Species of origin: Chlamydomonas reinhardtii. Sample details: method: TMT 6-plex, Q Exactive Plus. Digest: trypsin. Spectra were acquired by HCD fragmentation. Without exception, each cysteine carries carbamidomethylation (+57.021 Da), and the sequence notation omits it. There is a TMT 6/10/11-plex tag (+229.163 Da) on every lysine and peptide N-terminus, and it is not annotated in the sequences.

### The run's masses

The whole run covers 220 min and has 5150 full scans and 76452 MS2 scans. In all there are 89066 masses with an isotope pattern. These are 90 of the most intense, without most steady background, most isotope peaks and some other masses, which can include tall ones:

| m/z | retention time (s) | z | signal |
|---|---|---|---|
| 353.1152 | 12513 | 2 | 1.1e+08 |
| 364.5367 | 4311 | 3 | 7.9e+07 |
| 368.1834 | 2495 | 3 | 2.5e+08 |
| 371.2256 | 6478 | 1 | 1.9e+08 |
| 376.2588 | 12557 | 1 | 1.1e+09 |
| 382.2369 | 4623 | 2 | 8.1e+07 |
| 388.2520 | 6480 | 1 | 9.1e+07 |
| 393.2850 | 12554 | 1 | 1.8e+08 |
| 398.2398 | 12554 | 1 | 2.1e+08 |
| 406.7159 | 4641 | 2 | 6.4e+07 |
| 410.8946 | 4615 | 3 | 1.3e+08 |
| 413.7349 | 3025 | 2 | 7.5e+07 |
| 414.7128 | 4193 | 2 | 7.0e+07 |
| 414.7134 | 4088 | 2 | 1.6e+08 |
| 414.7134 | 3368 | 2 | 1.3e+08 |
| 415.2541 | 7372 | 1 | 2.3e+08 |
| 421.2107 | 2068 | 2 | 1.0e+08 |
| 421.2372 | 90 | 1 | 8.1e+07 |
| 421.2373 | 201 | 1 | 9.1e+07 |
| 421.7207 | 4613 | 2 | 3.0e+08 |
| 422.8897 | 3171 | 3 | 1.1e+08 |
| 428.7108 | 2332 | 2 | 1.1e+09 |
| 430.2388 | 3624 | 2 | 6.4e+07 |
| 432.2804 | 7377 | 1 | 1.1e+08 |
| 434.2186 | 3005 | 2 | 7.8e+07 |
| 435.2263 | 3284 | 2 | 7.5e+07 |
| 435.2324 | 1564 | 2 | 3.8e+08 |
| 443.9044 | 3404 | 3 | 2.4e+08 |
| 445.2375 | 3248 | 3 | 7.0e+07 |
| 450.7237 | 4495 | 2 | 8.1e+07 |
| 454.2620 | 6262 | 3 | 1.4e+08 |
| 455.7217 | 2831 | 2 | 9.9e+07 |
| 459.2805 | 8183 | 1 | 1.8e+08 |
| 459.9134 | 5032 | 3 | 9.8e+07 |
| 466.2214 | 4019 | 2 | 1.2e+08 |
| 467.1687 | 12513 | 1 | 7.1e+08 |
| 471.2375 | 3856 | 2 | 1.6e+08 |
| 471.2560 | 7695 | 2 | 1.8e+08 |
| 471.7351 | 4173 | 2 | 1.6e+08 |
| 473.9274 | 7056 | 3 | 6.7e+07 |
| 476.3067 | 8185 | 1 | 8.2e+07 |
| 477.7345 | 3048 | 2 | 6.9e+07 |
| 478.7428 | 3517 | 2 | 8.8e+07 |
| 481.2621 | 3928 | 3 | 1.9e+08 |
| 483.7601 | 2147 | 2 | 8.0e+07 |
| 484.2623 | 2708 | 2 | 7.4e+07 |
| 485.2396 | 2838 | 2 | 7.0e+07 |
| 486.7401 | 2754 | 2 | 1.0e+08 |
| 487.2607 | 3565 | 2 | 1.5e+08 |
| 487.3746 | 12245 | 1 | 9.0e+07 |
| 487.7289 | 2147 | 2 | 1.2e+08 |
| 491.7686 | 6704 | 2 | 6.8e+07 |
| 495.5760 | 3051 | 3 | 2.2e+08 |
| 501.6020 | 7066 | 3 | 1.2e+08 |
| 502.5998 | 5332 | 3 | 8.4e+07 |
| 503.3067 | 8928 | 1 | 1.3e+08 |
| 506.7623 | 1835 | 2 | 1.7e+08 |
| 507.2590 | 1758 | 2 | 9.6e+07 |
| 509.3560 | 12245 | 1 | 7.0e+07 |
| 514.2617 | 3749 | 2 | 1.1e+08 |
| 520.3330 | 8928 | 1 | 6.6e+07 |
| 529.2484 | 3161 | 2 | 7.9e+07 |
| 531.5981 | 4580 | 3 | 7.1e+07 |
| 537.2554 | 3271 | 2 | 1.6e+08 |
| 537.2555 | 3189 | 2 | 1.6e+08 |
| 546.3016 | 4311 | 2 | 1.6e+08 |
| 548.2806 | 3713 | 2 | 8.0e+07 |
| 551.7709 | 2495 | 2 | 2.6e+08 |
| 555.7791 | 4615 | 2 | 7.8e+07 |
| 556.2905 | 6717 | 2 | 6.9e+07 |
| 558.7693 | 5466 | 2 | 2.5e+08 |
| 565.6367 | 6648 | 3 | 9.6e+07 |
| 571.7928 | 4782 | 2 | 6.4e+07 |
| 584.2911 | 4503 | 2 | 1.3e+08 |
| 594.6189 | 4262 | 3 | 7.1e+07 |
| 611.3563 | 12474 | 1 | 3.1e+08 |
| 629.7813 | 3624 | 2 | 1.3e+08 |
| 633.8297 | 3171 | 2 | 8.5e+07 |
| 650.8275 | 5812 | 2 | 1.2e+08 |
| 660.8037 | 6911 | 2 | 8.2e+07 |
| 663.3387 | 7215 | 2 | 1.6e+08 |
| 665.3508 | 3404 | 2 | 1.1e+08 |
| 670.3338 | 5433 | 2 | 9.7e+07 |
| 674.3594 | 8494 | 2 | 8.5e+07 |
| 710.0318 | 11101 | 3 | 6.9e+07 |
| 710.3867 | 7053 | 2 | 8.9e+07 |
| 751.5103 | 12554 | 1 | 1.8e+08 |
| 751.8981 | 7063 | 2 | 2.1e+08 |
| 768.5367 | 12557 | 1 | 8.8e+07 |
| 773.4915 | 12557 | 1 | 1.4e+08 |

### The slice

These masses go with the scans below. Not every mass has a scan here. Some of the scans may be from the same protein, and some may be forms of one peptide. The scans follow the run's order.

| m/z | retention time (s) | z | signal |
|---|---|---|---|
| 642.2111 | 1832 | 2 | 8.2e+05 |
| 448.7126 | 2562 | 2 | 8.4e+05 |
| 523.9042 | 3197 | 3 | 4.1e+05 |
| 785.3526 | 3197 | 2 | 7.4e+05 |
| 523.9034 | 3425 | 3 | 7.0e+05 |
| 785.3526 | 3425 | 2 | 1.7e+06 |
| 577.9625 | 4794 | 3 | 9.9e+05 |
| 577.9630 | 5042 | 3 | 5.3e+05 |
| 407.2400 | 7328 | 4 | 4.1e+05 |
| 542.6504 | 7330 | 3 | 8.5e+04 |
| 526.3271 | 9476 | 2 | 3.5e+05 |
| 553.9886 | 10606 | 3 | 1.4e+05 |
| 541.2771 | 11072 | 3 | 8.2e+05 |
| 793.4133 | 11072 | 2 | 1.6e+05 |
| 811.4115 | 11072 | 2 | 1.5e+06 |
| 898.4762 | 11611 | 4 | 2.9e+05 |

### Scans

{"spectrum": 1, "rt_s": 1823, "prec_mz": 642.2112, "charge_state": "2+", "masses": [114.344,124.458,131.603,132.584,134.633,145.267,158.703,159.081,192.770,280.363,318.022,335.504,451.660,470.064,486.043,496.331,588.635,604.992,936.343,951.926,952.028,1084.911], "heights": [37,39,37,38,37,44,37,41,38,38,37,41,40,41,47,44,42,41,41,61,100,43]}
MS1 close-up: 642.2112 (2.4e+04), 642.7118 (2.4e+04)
Annotation: none made
Call: no peptide assigned

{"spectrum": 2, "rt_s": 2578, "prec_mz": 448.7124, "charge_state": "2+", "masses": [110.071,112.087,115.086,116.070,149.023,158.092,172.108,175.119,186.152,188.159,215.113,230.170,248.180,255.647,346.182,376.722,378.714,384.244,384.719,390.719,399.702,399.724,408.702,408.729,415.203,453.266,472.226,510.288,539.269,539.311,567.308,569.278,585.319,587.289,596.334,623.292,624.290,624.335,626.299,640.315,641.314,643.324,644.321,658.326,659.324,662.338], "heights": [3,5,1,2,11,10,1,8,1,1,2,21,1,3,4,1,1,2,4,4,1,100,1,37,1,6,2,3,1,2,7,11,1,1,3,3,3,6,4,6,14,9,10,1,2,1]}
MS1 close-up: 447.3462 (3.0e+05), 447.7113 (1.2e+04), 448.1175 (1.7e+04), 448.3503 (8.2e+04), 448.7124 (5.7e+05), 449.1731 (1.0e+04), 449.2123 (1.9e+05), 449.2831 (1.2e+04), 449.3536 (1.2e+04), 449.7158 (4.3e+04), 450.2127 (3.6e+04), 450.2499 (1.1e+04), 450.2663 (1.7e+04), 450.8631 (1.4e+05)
Annotation: none made
Call: not identified

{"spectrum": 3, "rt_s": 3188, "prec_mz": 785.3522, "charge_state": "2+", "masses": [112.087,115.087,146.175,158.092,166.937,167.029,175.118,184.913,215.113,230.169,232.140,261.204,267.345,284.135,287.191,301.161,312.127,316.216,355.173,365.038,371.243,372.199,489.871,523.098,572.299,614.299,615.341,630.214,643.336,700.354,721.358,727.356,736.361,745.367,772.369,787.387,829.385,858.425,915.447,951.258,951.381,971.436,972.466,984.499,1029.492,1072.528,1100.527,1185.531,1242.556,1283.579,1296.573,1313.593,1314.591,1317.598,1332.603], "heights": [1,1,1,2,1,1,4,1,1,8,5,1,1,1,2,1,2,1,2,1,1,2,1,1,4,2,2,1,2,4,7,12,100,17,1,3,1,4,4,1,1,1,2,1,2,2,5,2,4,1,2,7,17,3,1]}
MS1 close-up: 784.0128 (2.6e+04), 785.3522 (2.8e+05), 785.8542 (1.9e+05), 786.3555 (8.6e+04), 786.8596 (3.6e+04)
Annotation: 112.09 imm(R-NH3), 158.09 y1-NH3, 175.12 y1, 215.11 y2-NH3, 230.17 intact tag, 232.14 y2, 287.19 b1, 301.16 y3-H3PO4, 316.22 a2, 372.20 y4-H3PO4, 572.30 b6, 614.30 y8-H3PO4, 615.34 a7, 643.34 b7, 700.35 b8, 736.36 prec-H3PO4(2+), 772.37 y10-H3PO4, 787.39 b9, 829.39 y11-H3PO4, 858.43 b10, 915.45 b11, 972.47 b12, 1029.49 b13, 1072.53 a14, 1100.53 b14, 1185.53 y17-H3PO4
Call: GGGGGGAGSAGGGAAS(+79.97)GR (0.99)

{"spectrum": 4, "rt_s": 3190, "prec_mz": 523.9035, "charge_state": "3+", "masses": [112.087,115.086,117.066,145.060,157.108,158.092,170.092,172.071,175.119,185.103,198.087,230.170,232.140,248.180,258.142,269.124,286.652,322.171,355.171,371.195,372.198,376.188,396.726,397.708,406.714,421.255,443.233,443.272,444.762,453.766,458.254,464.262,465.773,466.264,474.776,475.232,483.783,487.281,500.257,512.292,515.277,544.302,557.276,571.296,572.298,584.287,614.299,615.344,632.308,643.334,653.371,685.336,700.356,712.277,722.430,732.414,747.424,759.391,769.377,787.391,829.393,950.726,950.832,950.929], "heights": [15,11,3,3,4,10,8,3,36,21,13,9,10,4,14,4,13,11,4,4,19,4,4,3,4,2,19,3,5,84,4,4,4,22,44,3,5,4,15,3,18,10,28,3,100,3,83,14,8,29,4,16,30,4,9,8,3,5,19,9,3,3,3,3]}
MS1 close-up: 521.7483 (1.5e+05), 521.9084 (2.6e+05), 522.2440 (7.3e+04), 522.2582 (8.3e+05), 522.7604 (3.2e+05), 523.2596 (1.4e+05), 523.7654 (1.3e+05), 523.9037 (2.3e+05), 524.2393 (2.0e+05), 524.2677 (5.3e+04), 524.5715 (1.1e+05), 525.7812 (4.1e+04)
The same neutral mass as scan 3, at another charge and at about the same time. The peaks in common include scan 3's b6, b7, b8, b9, y1 and y2.
Annotation: 112.09 imm(R-NH3), 117.07 internal-GS-CO, 145.06 internal-GS, 157.11 y1-H2O, 158.09 y1-NH3, 172.07 internal-GGG, 175.12 y1, 230.17 intact tag, 232.14 y2, 372.20 y4-H3PO4, 443.23 y5-H3PO4, 458.25 b4, 487.28 a5, 500.26 y6-H3PO4, 515.28 b5, 544.30 a6, 557.28 y7-H3PO4, 572.30 b6, 614.30 y8-H3PO4, 615.34 a7, 643.33 b7, 685.34 y9-H3PO4, 700.36 b8, 712.28 y8, 759.39 a9, 769.38 b9-H2O, 787.39 b9, 829.39 y11-H3PO4
Call: GGGGGGAGSAGGGAAS(+79.97)GR (0.99)

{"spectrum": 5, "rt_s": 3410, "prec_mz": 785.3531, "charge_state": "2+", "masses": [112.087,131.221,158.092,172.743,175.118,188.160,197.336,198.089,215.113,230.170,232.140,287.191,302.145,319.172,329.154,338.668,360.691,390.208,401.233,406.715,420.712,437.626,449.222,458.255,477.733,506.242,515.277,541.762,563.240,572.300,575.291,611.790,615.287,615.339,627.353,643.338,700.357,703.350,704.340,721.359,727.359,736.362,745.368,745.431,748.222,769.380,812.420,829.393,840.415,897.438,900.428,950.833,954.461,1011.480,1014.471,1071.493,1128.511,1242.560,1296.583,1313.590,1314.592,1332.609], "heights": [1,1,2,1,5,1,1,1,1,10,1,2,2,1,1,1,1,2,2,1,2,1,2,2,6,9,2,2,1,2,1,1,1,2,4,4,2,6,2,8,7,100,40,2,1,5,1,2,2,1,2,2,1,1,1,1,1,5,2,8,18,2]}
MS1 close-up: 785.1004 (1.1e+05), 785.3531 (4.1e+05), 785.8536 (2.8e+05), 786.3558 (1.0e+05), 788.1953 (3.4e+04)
The same precursor as scan 3, but 4 min later. A modification may sit on another residue here, which would move the fragments between the two sites. Shared peaks include that scan's b1, b6, b7, b8, y1 and y2.
Annotation: 112.09 imm(R-NH3), 158.09 y1-NH3, 175.12 y1, 215.11 y2-NH3, 230.17 intact tag, 232.14 y2, 287.19 b1, 302.15 y3-NH3, 319.17 y3, 390.21 y4, 401.23 b3, 458.26 b4, 515.28 b5, 572.30 b6, 575.29 y7, 615.29 y8-NH3, 615.34 a7, 643.34 b7, 700.36 b8, 703.35 y9, 736.36 prec-H3PO4(2+), 769.38 b9-H3PO4, 829.39 y11-H3PO4, 840.42 b10-H3PO4, 897.44 b11-H3PO4, 900.43 y12-H3PO4, 954.46 b12-H3PO4, 1011.48 b13-H3PO4, 1014.47 y14-H3PO4, 1071.49 y15-H3PO4, 1128.51 y16-H3PO4
Call: GGGGGGAGS(+79.97)AGGGAASGR (0.99)

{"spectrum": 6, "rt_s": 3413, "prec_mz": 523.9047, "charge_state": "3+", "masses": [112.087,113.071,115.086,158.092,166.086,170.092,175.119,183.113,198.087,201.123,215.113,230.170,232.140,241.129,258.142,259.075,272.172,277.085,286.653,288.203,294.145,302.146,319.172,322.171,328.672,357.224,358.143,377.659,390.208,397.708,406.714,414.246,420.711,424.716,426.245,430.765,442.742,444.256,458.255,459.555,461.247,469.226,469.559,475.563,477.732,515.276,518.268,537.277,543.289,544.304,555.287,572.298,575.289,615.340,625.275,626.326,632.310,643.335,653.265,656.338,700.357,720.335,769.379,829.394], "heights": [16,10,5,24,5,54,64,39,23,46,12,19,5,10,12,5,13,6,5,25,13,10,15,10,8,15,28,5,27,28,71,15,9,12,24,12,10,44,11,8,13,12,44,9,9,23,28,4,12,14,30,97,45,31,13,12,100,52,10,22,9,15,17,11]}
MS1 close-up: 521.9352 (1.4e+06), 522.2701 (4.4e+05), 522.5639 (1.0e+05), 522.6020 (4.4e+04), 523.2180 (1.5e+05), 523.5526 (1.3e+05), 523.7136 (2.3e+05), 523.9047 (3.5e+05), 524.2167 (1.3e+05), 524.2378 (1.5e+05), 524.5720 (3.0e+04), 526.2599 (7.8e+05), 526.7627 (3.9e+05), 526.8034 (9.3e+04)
Same neutral mass as scan 5, at another charge and at about the same time. Shared peaks include that scan's b6, b7, b8, y1, y2, y3, y4 and y7.
Annotation: 112.09 imm(R-NH3), 158.09 y1-NH3, 175.12 y1, 215.11 y2-NH3, 230.17 intact tag, 232.14 y2, 302.15 y3-NH3, 319.17 y3, 390.21 y4, 458.26 b4, 461.25 y5, 515.28 b5, 518.27 y6, 544.30 a6, 572.30 b6, 575.29 y7, 615.34 a7, 632.31 y8, 643.34 b7, 700.36 b8, 769.38 b9-H3PO4, 829.39 y11-H3PO4
Call: GGGGGGAGS(+79.97)AGGGAASGR (0.99)

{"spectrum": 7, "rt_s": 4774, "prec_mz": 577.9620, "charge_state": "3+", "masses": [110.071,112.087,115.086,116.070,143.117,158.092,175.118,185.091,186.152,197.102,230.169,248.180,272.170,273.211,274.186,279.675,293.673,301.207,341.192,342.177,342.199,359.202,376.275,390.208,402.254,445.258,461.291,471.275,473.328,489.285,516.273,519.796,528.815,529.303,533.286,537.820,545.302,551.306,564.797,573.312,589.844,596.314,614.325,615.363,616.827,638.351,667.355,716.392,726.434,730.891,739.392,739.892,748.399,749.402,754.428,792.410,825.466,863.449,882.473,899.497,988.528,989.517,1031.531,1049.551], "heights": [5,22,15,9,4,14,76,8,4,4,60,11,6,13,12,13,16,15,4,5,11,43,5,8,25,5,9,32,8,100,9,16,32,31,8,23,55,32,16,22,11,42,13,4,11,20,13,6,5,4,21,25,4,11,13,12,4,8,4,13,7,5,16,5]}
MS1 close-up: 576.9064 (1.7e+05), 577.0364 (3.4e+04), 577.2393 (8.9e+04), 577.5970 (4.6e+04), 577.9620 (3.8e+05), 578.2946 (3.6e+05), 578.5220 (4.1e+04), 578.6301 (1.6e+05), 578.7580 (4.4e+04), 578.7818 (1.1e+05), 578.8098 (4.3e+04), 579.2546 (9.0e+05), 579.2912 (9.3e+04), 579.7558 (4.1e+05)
Annotation: 112.09 imm(R-NH3), 158.09 y1-NH3, 175.12 y1, 185.09 internal-SP, 230.17 intact tag, 273.21 a1, 301.21 b1, 341.19 y3-H2O, 342.18 y3-NH3, 359.20 y3, 402.25 b2, 461.29 a3, 471.28 b3-H2O, 489.29 b3, 519.80 b9(2+), 545.30 prec-H3PO4(3+), 573.31 y12-H3PO4(2+), 596.31 y6-H3PO4, 616.83 y13-H3PO4(2+), 638.35 b12-H3PO4(2+), 667.36 y14-H3PO4(2+), 726.43 a6, 754.43 b6, 825.47 b7
Call: ATSPPAAGRPAS(+79.97)PSR (0.99)

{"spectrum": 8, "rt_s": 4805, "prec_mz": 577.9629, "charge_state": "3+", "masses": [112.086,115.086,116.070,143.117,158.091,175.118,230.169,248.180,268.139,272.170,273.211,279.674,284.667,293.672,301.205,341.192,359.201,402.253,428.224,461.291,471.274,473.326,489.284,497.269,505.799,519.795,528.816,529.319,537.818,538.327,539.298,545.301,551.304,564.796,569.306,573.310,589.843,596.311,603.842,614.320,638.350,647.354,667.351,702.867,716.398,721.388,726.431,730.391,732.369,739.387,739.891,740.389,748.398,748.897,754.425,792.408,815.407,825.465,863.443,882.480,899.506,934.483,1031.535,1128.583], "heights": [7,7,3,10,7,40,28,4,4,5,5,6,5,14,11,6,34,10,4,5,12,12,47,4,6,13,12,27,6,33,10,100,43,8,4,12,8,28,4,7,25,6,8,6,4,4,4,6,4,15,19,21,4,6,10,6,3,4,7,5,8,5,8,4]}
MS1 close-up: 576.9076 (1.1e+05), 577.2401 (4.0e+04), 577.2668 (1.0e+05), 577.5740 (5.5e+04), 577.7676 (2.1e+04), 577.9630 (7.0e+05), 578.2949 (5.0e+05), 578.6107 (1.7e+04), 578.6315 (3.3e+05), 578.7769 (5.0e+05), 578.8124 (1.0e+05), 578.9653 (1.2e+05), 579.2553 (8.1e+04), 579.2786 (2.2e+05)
Same precursor as scan 7. Shared peaks include scan 7's b1, b2, b3, b6, b7, b9(2+), y1 and y3.
Annotation: 112.09 imm(R-NH3), 158.09 y1-NH3, 175.12 y1, 230.17 intact tag, 273.21 a1, 301.21 b1, 341.19 y3-H2O, 359.20 y3, 402.25 b2, 428.22 y4-H3PO4, 461.29 a3, 471.27 b3-H2O, 489.28 b3, 519.80 b9(2+), 545.30 prec-H3PO4(3+), 573.31 y12-H3PO4(2+), 596.31 y6-H3PO4, 603.84 b11(2+), 638.35 b12-H3PO4(2+), 667.35 y14-H3PO4(2+), 726.43 a6, 730.39 b14-H3PO4(2+), 754.43 b6, 825.47 b7, 882.48 b8
Call: ATSPPAAGRPAS(+79.97)PSR (0.95)

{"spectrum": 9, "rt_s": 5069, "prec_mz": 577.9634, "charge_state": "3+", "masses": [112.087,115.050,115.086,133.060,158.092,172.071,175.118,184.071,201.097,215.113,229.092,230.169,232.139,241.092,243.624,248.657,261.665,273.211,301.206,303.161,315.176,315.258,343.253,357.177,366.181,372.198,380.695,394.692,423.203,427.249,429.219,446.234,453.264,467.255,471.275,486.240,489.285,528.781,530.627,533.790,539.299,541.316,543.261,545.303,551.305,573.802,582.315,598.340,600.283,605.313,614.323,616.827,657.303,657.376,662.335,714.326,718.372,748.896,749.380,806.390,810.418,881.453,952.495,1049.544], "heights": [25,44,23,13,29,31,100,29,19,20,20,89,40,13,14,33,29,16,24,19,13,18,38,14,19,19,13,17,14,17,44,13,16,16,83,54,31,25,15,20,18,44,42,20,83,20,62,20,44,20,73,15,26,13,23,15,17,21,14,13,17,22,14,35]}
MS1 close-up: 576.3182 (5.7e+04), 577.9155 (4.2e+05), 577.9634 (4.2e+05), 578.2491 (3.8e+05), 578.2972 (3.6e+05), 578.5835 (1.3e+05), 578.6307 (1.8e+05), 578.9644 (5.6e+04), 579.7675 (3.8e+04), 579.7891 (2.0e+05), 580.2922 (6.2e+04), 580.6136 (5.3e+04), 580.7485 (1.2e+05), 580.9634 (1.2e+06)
Annotation: 112.09 imm(R-NH3), 158.09 y1-NH3, 175.12 y1, 230.17 intact tag, 273.21 a1, 301.21 b1, 446.23 y4, 471.28 b3-H3PO4, 533.79 y11(2+), 545.30 prec-H3PO4(3+), 573.80 y12-NH3(2+), 582.32 y12(2+), 614.32 y6, 616.83 y13-H3PO4(2+), 657.30 y13-NH3(2+), 810.42 y8-NH3, 881.45 y9-NH3, 952.50 y10-NH3, 1049.54 y11-NH3
Call: ATS(+79.97)PPAAGRPASPSR (0.95)

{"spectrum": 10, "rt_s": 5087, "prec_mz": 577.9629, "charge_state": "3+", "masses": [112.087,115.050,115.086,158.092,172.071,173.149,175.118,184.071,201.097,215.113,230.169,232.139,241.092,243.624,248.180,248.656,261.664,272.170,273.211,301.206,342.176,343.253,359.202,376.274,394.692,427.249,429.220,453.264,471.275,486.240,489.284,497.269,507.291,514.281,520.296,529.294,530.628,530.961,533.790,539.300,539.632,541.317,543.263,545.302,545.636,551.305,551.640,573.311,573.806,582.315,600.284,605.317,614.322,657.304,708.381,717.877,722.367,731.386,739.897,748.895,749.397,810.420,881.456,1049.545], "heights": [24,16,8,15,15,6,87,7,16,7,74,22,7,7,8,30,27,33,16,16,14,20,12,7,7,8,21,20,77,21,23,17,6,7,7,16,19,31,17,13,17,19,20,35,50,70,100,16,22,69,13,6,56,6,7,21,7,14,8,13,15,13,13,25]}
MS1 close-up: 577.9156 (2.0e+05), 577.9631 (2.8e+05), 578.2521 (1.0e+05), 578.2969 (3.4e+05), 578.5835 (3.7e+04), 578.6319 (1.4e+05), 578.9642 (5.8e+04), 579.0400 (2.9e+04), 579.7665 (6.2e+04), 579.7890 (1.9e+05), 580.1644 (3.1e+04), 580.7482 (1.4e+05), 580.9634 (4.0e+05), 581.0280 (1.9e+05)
The same precursor as scan 8, but 5 min later. A modification may sit on another residue here, which would move the fragments between the two sites. Recurring here: that scan's b1, y1 and y3.
Annotation: 112.09 imm(R-NH3), 158.09 y1-NH3, 175.12 y1, 230.17 intact tag, 273.21 a1, 301.21 b1, 342.18 y3-NH3, 359.20 y3, 471.28 b3-H3PO4, 533.79 y11(2+), 545.30 prec-H3PO4(3+), 545.64 prec-H3PO4(3+) isotope, 573.31 y12-H2O(2+), 573.81 y12-NH3(2+), 582.32 y12(2+), 614.32 y6, 657.30 y13-NH3(2+), 810.42 y8-NH3, 881.46 y9-NH3, 1049.55 y11-NH3
Call: ATS(+79.97)PPAAGRPASPSR (0.80); alternatively AT(+79.97)SPPAAGRPASPSR (0.10)

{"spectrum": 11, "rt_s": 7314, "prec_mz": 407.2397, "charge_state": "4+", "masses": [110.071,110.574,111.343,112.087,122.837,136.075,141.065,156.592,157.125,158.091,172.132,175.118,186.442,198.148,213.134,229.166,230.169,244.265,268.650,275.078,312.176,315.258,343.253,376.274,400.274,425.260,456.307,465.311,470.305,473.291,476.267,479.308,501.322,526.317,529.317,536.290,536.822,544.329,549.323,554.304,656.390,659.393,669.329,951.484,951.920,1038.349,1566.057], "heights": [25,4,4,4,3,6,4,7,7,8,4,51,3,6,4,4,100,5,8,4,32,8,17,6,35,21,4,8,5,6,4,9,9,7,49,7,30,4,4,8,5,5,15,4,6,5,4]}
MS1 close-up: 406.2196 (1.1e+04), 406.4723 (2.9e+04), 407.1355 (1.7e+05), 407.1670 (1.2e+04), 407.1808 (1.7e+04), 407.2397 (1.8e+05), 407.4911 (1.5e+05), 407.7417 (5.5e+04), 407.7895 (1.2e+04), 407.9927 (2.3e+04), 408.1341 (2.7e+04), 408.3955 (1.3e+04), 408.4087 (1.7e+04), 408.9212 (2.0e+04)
Annotation: 110.07 imm(H), 112.09 imm(R-NH3), 156.59 y2(2+), 158.09 y1-NH3, 175.12 y1, 213.13 y3(2+), 230.17 intact tag, 268.65 y4-H2O(2+), 312.18 y2, 315.26 a1, 343.25 b1, 400.27 b2, 425.26 y3, 470.31 b5-H2O(2+), 473.29 internal-KD, 479.31 b5(2+), 501.32 a3, 529.32 b3, 536.29 y4-H2O, 536.82 b6(2+), 544.33 internal-AKD, 554.30 y4, 669.33 y5
Call: IGEAKDELHR (0.99)

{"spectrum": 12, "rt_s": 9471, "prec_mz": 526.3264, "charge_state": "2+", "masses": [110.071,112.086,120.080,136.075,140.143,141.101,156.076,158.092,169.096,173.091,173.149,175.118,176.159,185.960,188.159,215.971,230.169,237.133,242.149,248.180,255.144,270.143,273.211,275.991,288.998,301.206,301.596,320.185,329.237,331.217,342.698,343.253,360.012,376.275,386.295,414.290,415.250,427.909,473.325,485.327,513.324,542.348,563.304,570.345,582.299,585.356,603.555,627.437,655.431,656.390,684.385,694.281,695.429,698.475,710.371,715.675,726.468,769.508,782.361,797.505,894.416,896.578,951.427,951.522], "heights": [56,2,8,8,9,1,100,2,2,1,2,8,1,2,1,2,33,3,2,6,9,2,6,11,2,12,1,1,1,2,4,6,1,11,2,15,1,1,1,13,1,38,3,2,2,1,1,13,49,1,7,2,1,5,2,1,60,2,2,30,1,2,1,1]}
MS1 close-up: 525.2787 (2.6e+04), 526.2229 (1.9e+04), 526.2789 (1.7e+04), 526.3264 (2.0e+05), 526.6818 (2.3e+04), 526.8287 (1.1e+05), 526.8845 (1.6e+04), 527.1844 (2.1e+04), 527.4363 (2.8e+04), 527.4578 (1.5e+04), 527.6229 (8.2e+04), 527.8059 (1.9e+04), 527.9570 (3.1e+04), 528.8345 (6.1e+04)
Annotation: 110.07 imm(H), 156.08 y1, 230.17 intact tag, 237.13 y2-H2O, 242.15 internal-LAG, 255.14 y2, 273.21 a1, 301.21 b1, 386.30 a2, 414.29 b2, 485.33 b3, 542.35 b4, 627.44 a5, 655.43 b5, 698.48 a6, 726.47 b6, 769.51 a7, 797.51 b7, 896.58 b8
Call: ALAGLAAVH (0.99)

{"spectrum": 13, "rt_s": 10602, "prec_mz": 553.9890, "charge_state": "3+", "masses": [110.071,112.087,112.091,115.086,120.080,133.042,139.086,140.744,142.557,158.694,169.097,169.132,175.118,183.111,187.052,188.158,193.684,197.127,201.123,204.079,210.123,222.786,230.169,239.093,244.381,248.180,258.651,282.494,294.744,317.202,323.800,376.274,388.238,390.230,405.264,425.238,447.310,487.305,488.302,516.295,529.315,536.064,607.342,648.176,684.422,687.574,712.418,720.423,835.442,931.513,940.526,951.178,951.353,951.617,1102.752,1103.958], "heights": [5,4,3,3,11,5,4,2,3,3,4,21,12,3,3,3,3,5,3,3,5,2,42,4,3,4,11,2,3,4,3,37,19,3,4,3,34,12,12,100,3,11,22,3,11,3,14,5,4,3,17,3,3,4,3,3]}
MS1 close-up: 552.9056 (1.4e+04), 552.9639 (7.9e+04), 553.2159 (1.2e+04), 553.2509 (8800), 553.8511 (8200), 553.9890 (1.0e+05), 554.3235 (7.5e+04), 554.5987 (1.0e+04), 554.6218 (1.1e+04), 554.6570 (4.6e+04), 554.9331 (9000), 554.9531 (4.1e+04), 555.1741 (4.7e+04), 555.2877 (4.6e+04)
Annotation: 133.04 imm(C(cam)), 169.13 internal-PV-CO, 197.13 internal-PV, 230.17 intact tag, 317.20 b1, 376.27 y1, 388.24 b2, 425.24 internal-PVLD, 447.31 y2, 488.30 a3, 516.30 b3, 607.34 y3, 684.42 a5, 712.42 b5, 720.42 y4, 931.51 y6-NH3, 940.53 b7
Call: SAQPVLDLCAK (0.99)

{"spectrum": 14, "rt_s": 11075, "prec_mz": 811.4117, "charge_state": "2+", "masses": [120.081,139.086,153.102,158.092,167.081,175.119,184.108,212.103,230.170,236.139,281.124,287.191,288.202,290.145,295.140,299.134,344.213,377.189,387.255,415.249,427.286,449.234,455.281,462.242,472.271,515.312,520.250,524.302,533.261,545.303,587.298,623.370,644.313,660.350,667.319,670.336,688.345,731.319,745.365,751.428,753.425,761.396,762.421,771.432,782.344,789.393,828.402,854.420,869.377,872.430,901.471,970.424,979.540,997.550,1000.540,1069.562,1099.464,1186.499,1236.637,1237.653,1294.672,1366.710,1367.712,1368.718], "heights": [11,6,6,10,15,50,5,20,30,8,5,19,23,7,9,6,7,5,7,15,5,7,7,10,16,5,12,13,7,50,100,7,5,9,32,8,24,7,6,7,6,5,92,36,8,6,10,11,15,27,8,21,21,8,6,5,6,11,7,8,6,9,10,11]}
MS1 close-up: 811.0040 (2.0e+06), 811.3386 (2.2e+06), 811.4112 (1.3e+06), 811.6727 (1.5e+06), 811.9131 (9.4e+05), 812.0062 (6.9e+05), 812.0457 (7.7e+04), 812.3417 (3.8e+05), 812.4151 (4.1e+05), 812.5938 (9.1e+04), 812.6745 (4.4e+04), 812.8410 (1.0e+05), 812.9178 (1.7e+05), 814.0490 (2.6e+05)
Annotation: 158.09 y1-NH3, 175.12 y1, 230.17 intact tag, 287.19 b1, 288.20 y2, 427.29 a3, 455.28 b3, 524.30 b4-H3PO4, 545.30 y5, 623.37 b5-H3PO4, 751.43 b7-H3PO4, 762.42 prec-H3PO4(2+), 901.47 y9, 979.54 b9-H3PO4, 1000.54 y10, 1069.56 y11-H3PO4, 1236.64 b12-H3PO4, 1237.65 y13-H3PO4
Call: GPAS(+79.97)VGALDAGELR (0.99)

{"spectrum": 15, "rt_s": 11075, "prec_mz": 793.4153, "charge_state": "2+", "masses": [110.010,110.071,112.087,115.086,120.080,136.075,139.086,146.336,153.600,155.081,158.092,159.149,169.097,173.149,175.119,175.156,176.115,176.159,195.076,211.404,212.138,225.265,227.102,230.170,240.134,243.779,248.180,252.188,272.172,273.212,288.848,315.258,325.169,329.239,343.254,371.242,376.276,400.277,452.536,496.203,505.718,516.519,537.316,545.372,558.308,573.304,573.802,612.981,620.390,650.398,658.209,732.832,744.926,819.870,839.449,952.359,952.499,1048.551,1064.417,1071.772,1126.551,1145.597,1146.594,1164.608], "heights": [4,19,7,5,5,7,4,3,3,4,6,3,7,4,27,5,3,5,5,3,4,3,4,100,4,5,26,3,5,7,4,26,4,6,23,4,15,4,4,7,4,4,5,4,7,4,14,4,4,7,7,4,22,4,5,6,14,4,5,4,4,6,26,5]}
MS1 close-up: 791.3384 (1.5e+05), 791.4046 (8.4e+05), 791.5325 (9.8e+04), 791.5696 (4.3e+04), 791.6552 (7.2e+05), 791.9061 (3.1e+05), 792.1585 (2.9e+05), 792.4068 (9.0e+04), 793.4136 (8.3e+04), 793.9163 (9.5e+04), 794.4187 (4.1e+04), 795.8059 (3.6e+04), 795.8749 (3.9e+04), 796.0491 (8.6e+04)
Annotation: none made
Call: no peptide assigned

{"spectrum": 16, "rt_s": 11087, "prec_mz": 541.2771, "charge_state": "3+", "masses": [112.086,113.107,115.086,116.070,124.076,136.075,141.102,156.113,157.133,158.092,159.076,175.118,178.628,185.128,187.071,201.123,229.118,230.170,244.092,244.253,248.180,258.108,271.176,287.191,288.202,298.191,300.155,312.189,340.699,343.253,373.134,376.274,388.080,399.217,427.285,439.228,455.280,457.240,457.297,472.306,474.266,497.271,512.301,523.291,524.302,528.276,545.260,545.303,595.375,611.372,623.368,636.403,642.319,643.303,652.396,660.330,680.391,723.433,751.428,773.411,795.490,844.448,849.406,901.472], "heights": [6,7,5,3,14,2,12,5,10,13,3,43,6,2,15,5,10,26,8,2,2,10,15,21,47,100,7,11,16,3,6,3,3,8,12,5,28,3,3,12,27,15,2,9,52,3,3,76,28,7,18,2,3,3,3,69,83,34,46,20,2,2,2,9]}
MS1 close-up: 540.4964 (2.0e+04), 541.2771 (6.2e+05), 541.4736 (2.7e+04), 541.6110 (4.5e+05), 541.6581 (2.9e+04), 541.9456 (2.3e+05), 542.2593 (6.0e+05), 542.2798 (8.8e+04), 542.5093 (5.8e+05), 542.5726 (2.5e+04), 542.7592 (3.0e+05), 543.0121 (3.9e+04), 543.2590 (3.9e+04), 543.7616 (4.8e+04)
The same neutral mass as scan 14, at another charge and at about the same time. Shared peaks include that scan's b1, b3, y1, y2, y5 and y9.
Annotation: 112.09 imm(R-NH3), 157.13 internal-AL-CO, 158.09 y1-NH3, 159.08 internal-DA-CO, 175.12 y1, 185.13 internal-AL, 187.07 internal-DA, 201.12 internal-LD-CO, 229.12 internal-LD, 230.17 intact tag, 244.09 internal-DAG, 258.11 internal-AGE, 271.18 y2-NH3, 287.19 b1, 288.20 y2, 300.16 internal-ALD, 373.13 internal-DAGE, 427.29 a3, 455.28 b3, 457.24 y4-NH3, 474.27 y4, 524.30 b4-H3PO4, 528.28 y5-NH3, 545.30 y5, 623.37 b5-H3PO4, 642.32 y6-H2O, 643.30 y6-NH3, 660.33 y6, 680.39 b6-H3PO4, 751.43 b7-H3PO4, 773.41 y7, 844.45 y8, 849.41 b7, 901.47 y9
Call: GPAS(+79.97)VGALDAGELR (0.99)

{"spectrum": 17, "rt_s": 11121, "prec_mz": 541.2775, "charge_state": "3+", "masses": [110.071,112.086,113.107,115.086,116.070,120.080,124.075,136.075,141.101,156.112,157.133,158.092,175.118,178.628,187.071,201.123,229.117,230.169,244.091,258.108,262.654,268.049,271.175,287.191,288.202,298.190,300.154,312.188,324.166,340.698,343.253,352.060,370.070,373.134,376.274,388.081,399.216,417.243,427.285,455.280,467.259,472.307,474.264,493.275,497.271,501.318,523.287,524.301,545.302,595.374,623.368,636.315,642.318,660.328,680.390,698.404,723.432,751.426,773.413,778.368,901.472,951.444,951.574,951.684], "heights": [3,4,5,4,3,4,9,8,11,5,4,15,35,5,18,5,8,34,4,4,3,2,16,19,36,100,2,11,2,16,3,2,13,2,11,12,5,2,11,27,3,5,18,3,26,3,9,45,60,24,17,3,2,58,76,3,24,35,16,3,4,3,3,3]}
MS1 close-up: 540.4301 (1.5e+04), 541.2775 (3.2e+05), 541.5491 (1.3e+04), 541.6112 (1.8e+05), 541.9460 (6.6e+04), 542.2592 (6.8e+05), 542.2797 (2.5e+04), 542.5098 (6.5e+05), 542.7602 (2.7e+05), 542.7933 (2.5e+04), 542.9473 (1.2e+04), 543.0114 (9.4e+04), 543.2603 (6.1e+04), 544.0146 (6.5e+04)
Same precursor as scan 16. The peaks in common include that scan's b3, y1, y2, y4, y5, y6, y7 and y9.
Annotation: 112.09 imm(R-NH3), 158.09 y1-NH3, 175.12 y1, 187.07 internal-DA, 201.12 internal-LD-CO, 229.12 internal-LD, 230.17 intact tag, 244.09 internal-DAG, 258.11 internal-AGE, 271.18 y2-NH3, 287.19 b1, 288.20 y2, 300.15 internal-ALD, 373.13 internal-DAGE, 417.24 y3, 427.29 a3, 455.28 b3, 474.26 y4, 524.30 b4-H3PO4, 545.30 y5, 623.37 b5-H3PO4, 642.32 y6-H2O, 660.33 y6, 680.39 b6-H3PO4, 751.43 b7-H3PO4, 773.41 y7, 778.37 b6, 901.47 y9
Call: GPAS(+79.97)VGALDAGELR (0.99)

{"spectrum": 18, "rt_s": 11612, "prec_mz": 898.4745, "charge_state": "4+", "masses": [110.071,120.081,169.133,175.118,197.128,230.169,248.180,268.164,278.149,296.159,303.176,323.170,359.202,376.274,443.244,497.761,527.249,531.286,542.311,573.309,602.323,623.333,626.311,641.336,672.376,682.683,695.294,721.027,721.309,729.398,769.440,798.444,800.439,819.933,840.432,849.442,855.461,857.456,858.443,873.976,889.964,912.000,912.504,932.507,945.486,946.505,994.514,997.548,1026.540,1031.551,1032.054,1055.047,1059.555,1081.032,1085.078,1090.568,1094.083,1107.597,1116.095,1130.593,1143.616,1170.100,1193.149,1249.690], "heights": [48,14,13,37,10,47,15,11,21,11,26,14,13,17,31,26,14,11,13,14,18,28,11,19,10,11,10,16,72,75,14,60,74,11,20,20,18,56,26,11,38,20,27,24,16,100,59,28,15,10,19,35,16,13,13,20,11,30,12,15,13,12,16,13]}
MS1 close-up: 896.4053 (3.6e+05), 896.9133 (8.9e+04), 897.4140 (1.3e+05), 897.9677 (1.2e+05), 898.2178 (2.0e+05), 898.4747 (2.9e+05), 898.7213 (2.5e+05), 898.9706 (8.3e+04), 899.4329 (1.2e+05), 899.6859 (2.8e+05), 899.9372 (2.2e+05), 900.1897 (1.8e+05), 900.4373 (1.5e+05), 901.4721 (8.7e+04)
Annotation: 110.07 imm(H), 175.12 y1, 230.17 intact tag, 278.15 internal-PPT-H2O, 296.16 internal-PPT, 303.18 y3, 497.76 y10(2+), 542.31 b4, 573.31 y6, 672.38 y7, 729.40 y8, 769.44 b7, 819.93 b15(2+), 840.43 y9-NH3, 857.46 y9, 889.96 b17-H3PO4(2+), 946.51 b18-H3PO4(2+), 994.51 y10, 997.55 b9, 1090.57 y11-NH3, 1094.08 b21-H3PO4(2+), 1107.60 y11, 1143.62 b22-H3PO4(2+), 1193.15 b23-H3PO4(2+), 1249.69 b24-H3PO4(2+)
Call: GPASVGALDAGELRDAS(+79.97)LPPTVVLHQGVAQAGAR as its M+1 isotope (0.99)

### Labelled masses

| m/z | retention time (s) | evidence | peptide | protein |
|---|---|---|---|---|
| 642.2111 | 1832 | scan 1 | unknown | - |
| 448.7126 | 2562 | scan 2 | unknown | - |
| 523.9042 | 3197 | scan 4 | GGGGGGAGSAGGGAAS(+79.97)GR | Uncharacterized protein (A0A2K3DZP0) |
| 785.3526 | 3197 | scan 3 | GGGGGGAGSAGGGAAS(+79.97)GR | Uncharacterized protein (A0A2K3DZP0) |
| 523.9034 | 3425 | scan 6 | GGGGGGAGS(+79.97)AGGGAASGR | Uncharacterized protein (A0A2K3DZP0) |
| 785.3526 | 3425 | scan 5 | GGGGGGAGS(+79.97)AGGGAASGR | Uncharacterized protein (A0A2K3DZP0) |
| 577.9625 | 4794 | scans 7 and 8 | ATSPPAAGRPAS(+79.97)PSR | Uncharacterized protein (A0A2K3DZP0) |
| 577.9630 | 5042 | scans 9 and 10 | ATS(+79.97)PPAAGRPASPSR | Uncharacterized protein (A0A2K3DZP0) |
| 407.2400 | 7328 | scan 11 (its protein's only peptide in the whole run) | IGEAKDELHR | ADP-ribosylation factor (A8IL29) (rests on one peptide) |
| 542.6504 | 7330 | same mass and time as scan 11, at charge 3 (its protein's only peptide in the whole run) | IGEAKDELHR | ADP-ribosylation factor (A8IL29) (rests on one peptide) |
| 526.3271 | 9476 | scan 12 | ALAGLAAVH | RSP5 |
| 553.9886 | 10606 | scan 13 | SAQPVLDLCAK | RSP5 |
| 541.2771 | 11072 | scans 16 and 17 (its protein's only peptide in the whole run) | GPAS(+79.97)VGALDAGELR | Uncharacterized protein (A0A2K3DUK2) (rests on one peptide) |
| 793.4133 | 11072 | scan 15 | unknown | - |
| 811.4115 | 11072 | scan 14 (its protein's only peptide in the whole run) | GPAS(+79.97)VGALDAGELR | Uncharacterized protein (A0A2K3DUK2) (rests on one peptide) |
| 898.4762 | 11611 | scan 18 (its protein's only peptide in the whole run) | GPASVGALDAGELRDAS(+79.97)LPPTVVLHQGVAQAGAR as its M+1 isotope | Uncharacterized protein (A0A2K3DUK2) (rests on one peptide) |

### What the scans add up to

- Scans 3, 4, 5, 6, 7, 8, 9 and 10: 2 peptides of Uncharacterized protein (CHLRE_03g204241v5, A0A2K3DZP0). These scans cover residues 326-343 and 608-622 of its 854 residues.
- Scans 12 and 13: 2 peptides of Flagellar radial spoke protein 5 (RSP5, Q27YU7). These scans cover residues 367-377 and 513-521 of its 527 residues.
- Scans 14, 16, 17 and 18: 2 peptides of Uncharacterized protein (CHLRE_04g225200v5, A0A2K3DUK2). These scans cover residues 34-67 of its 1268 residues.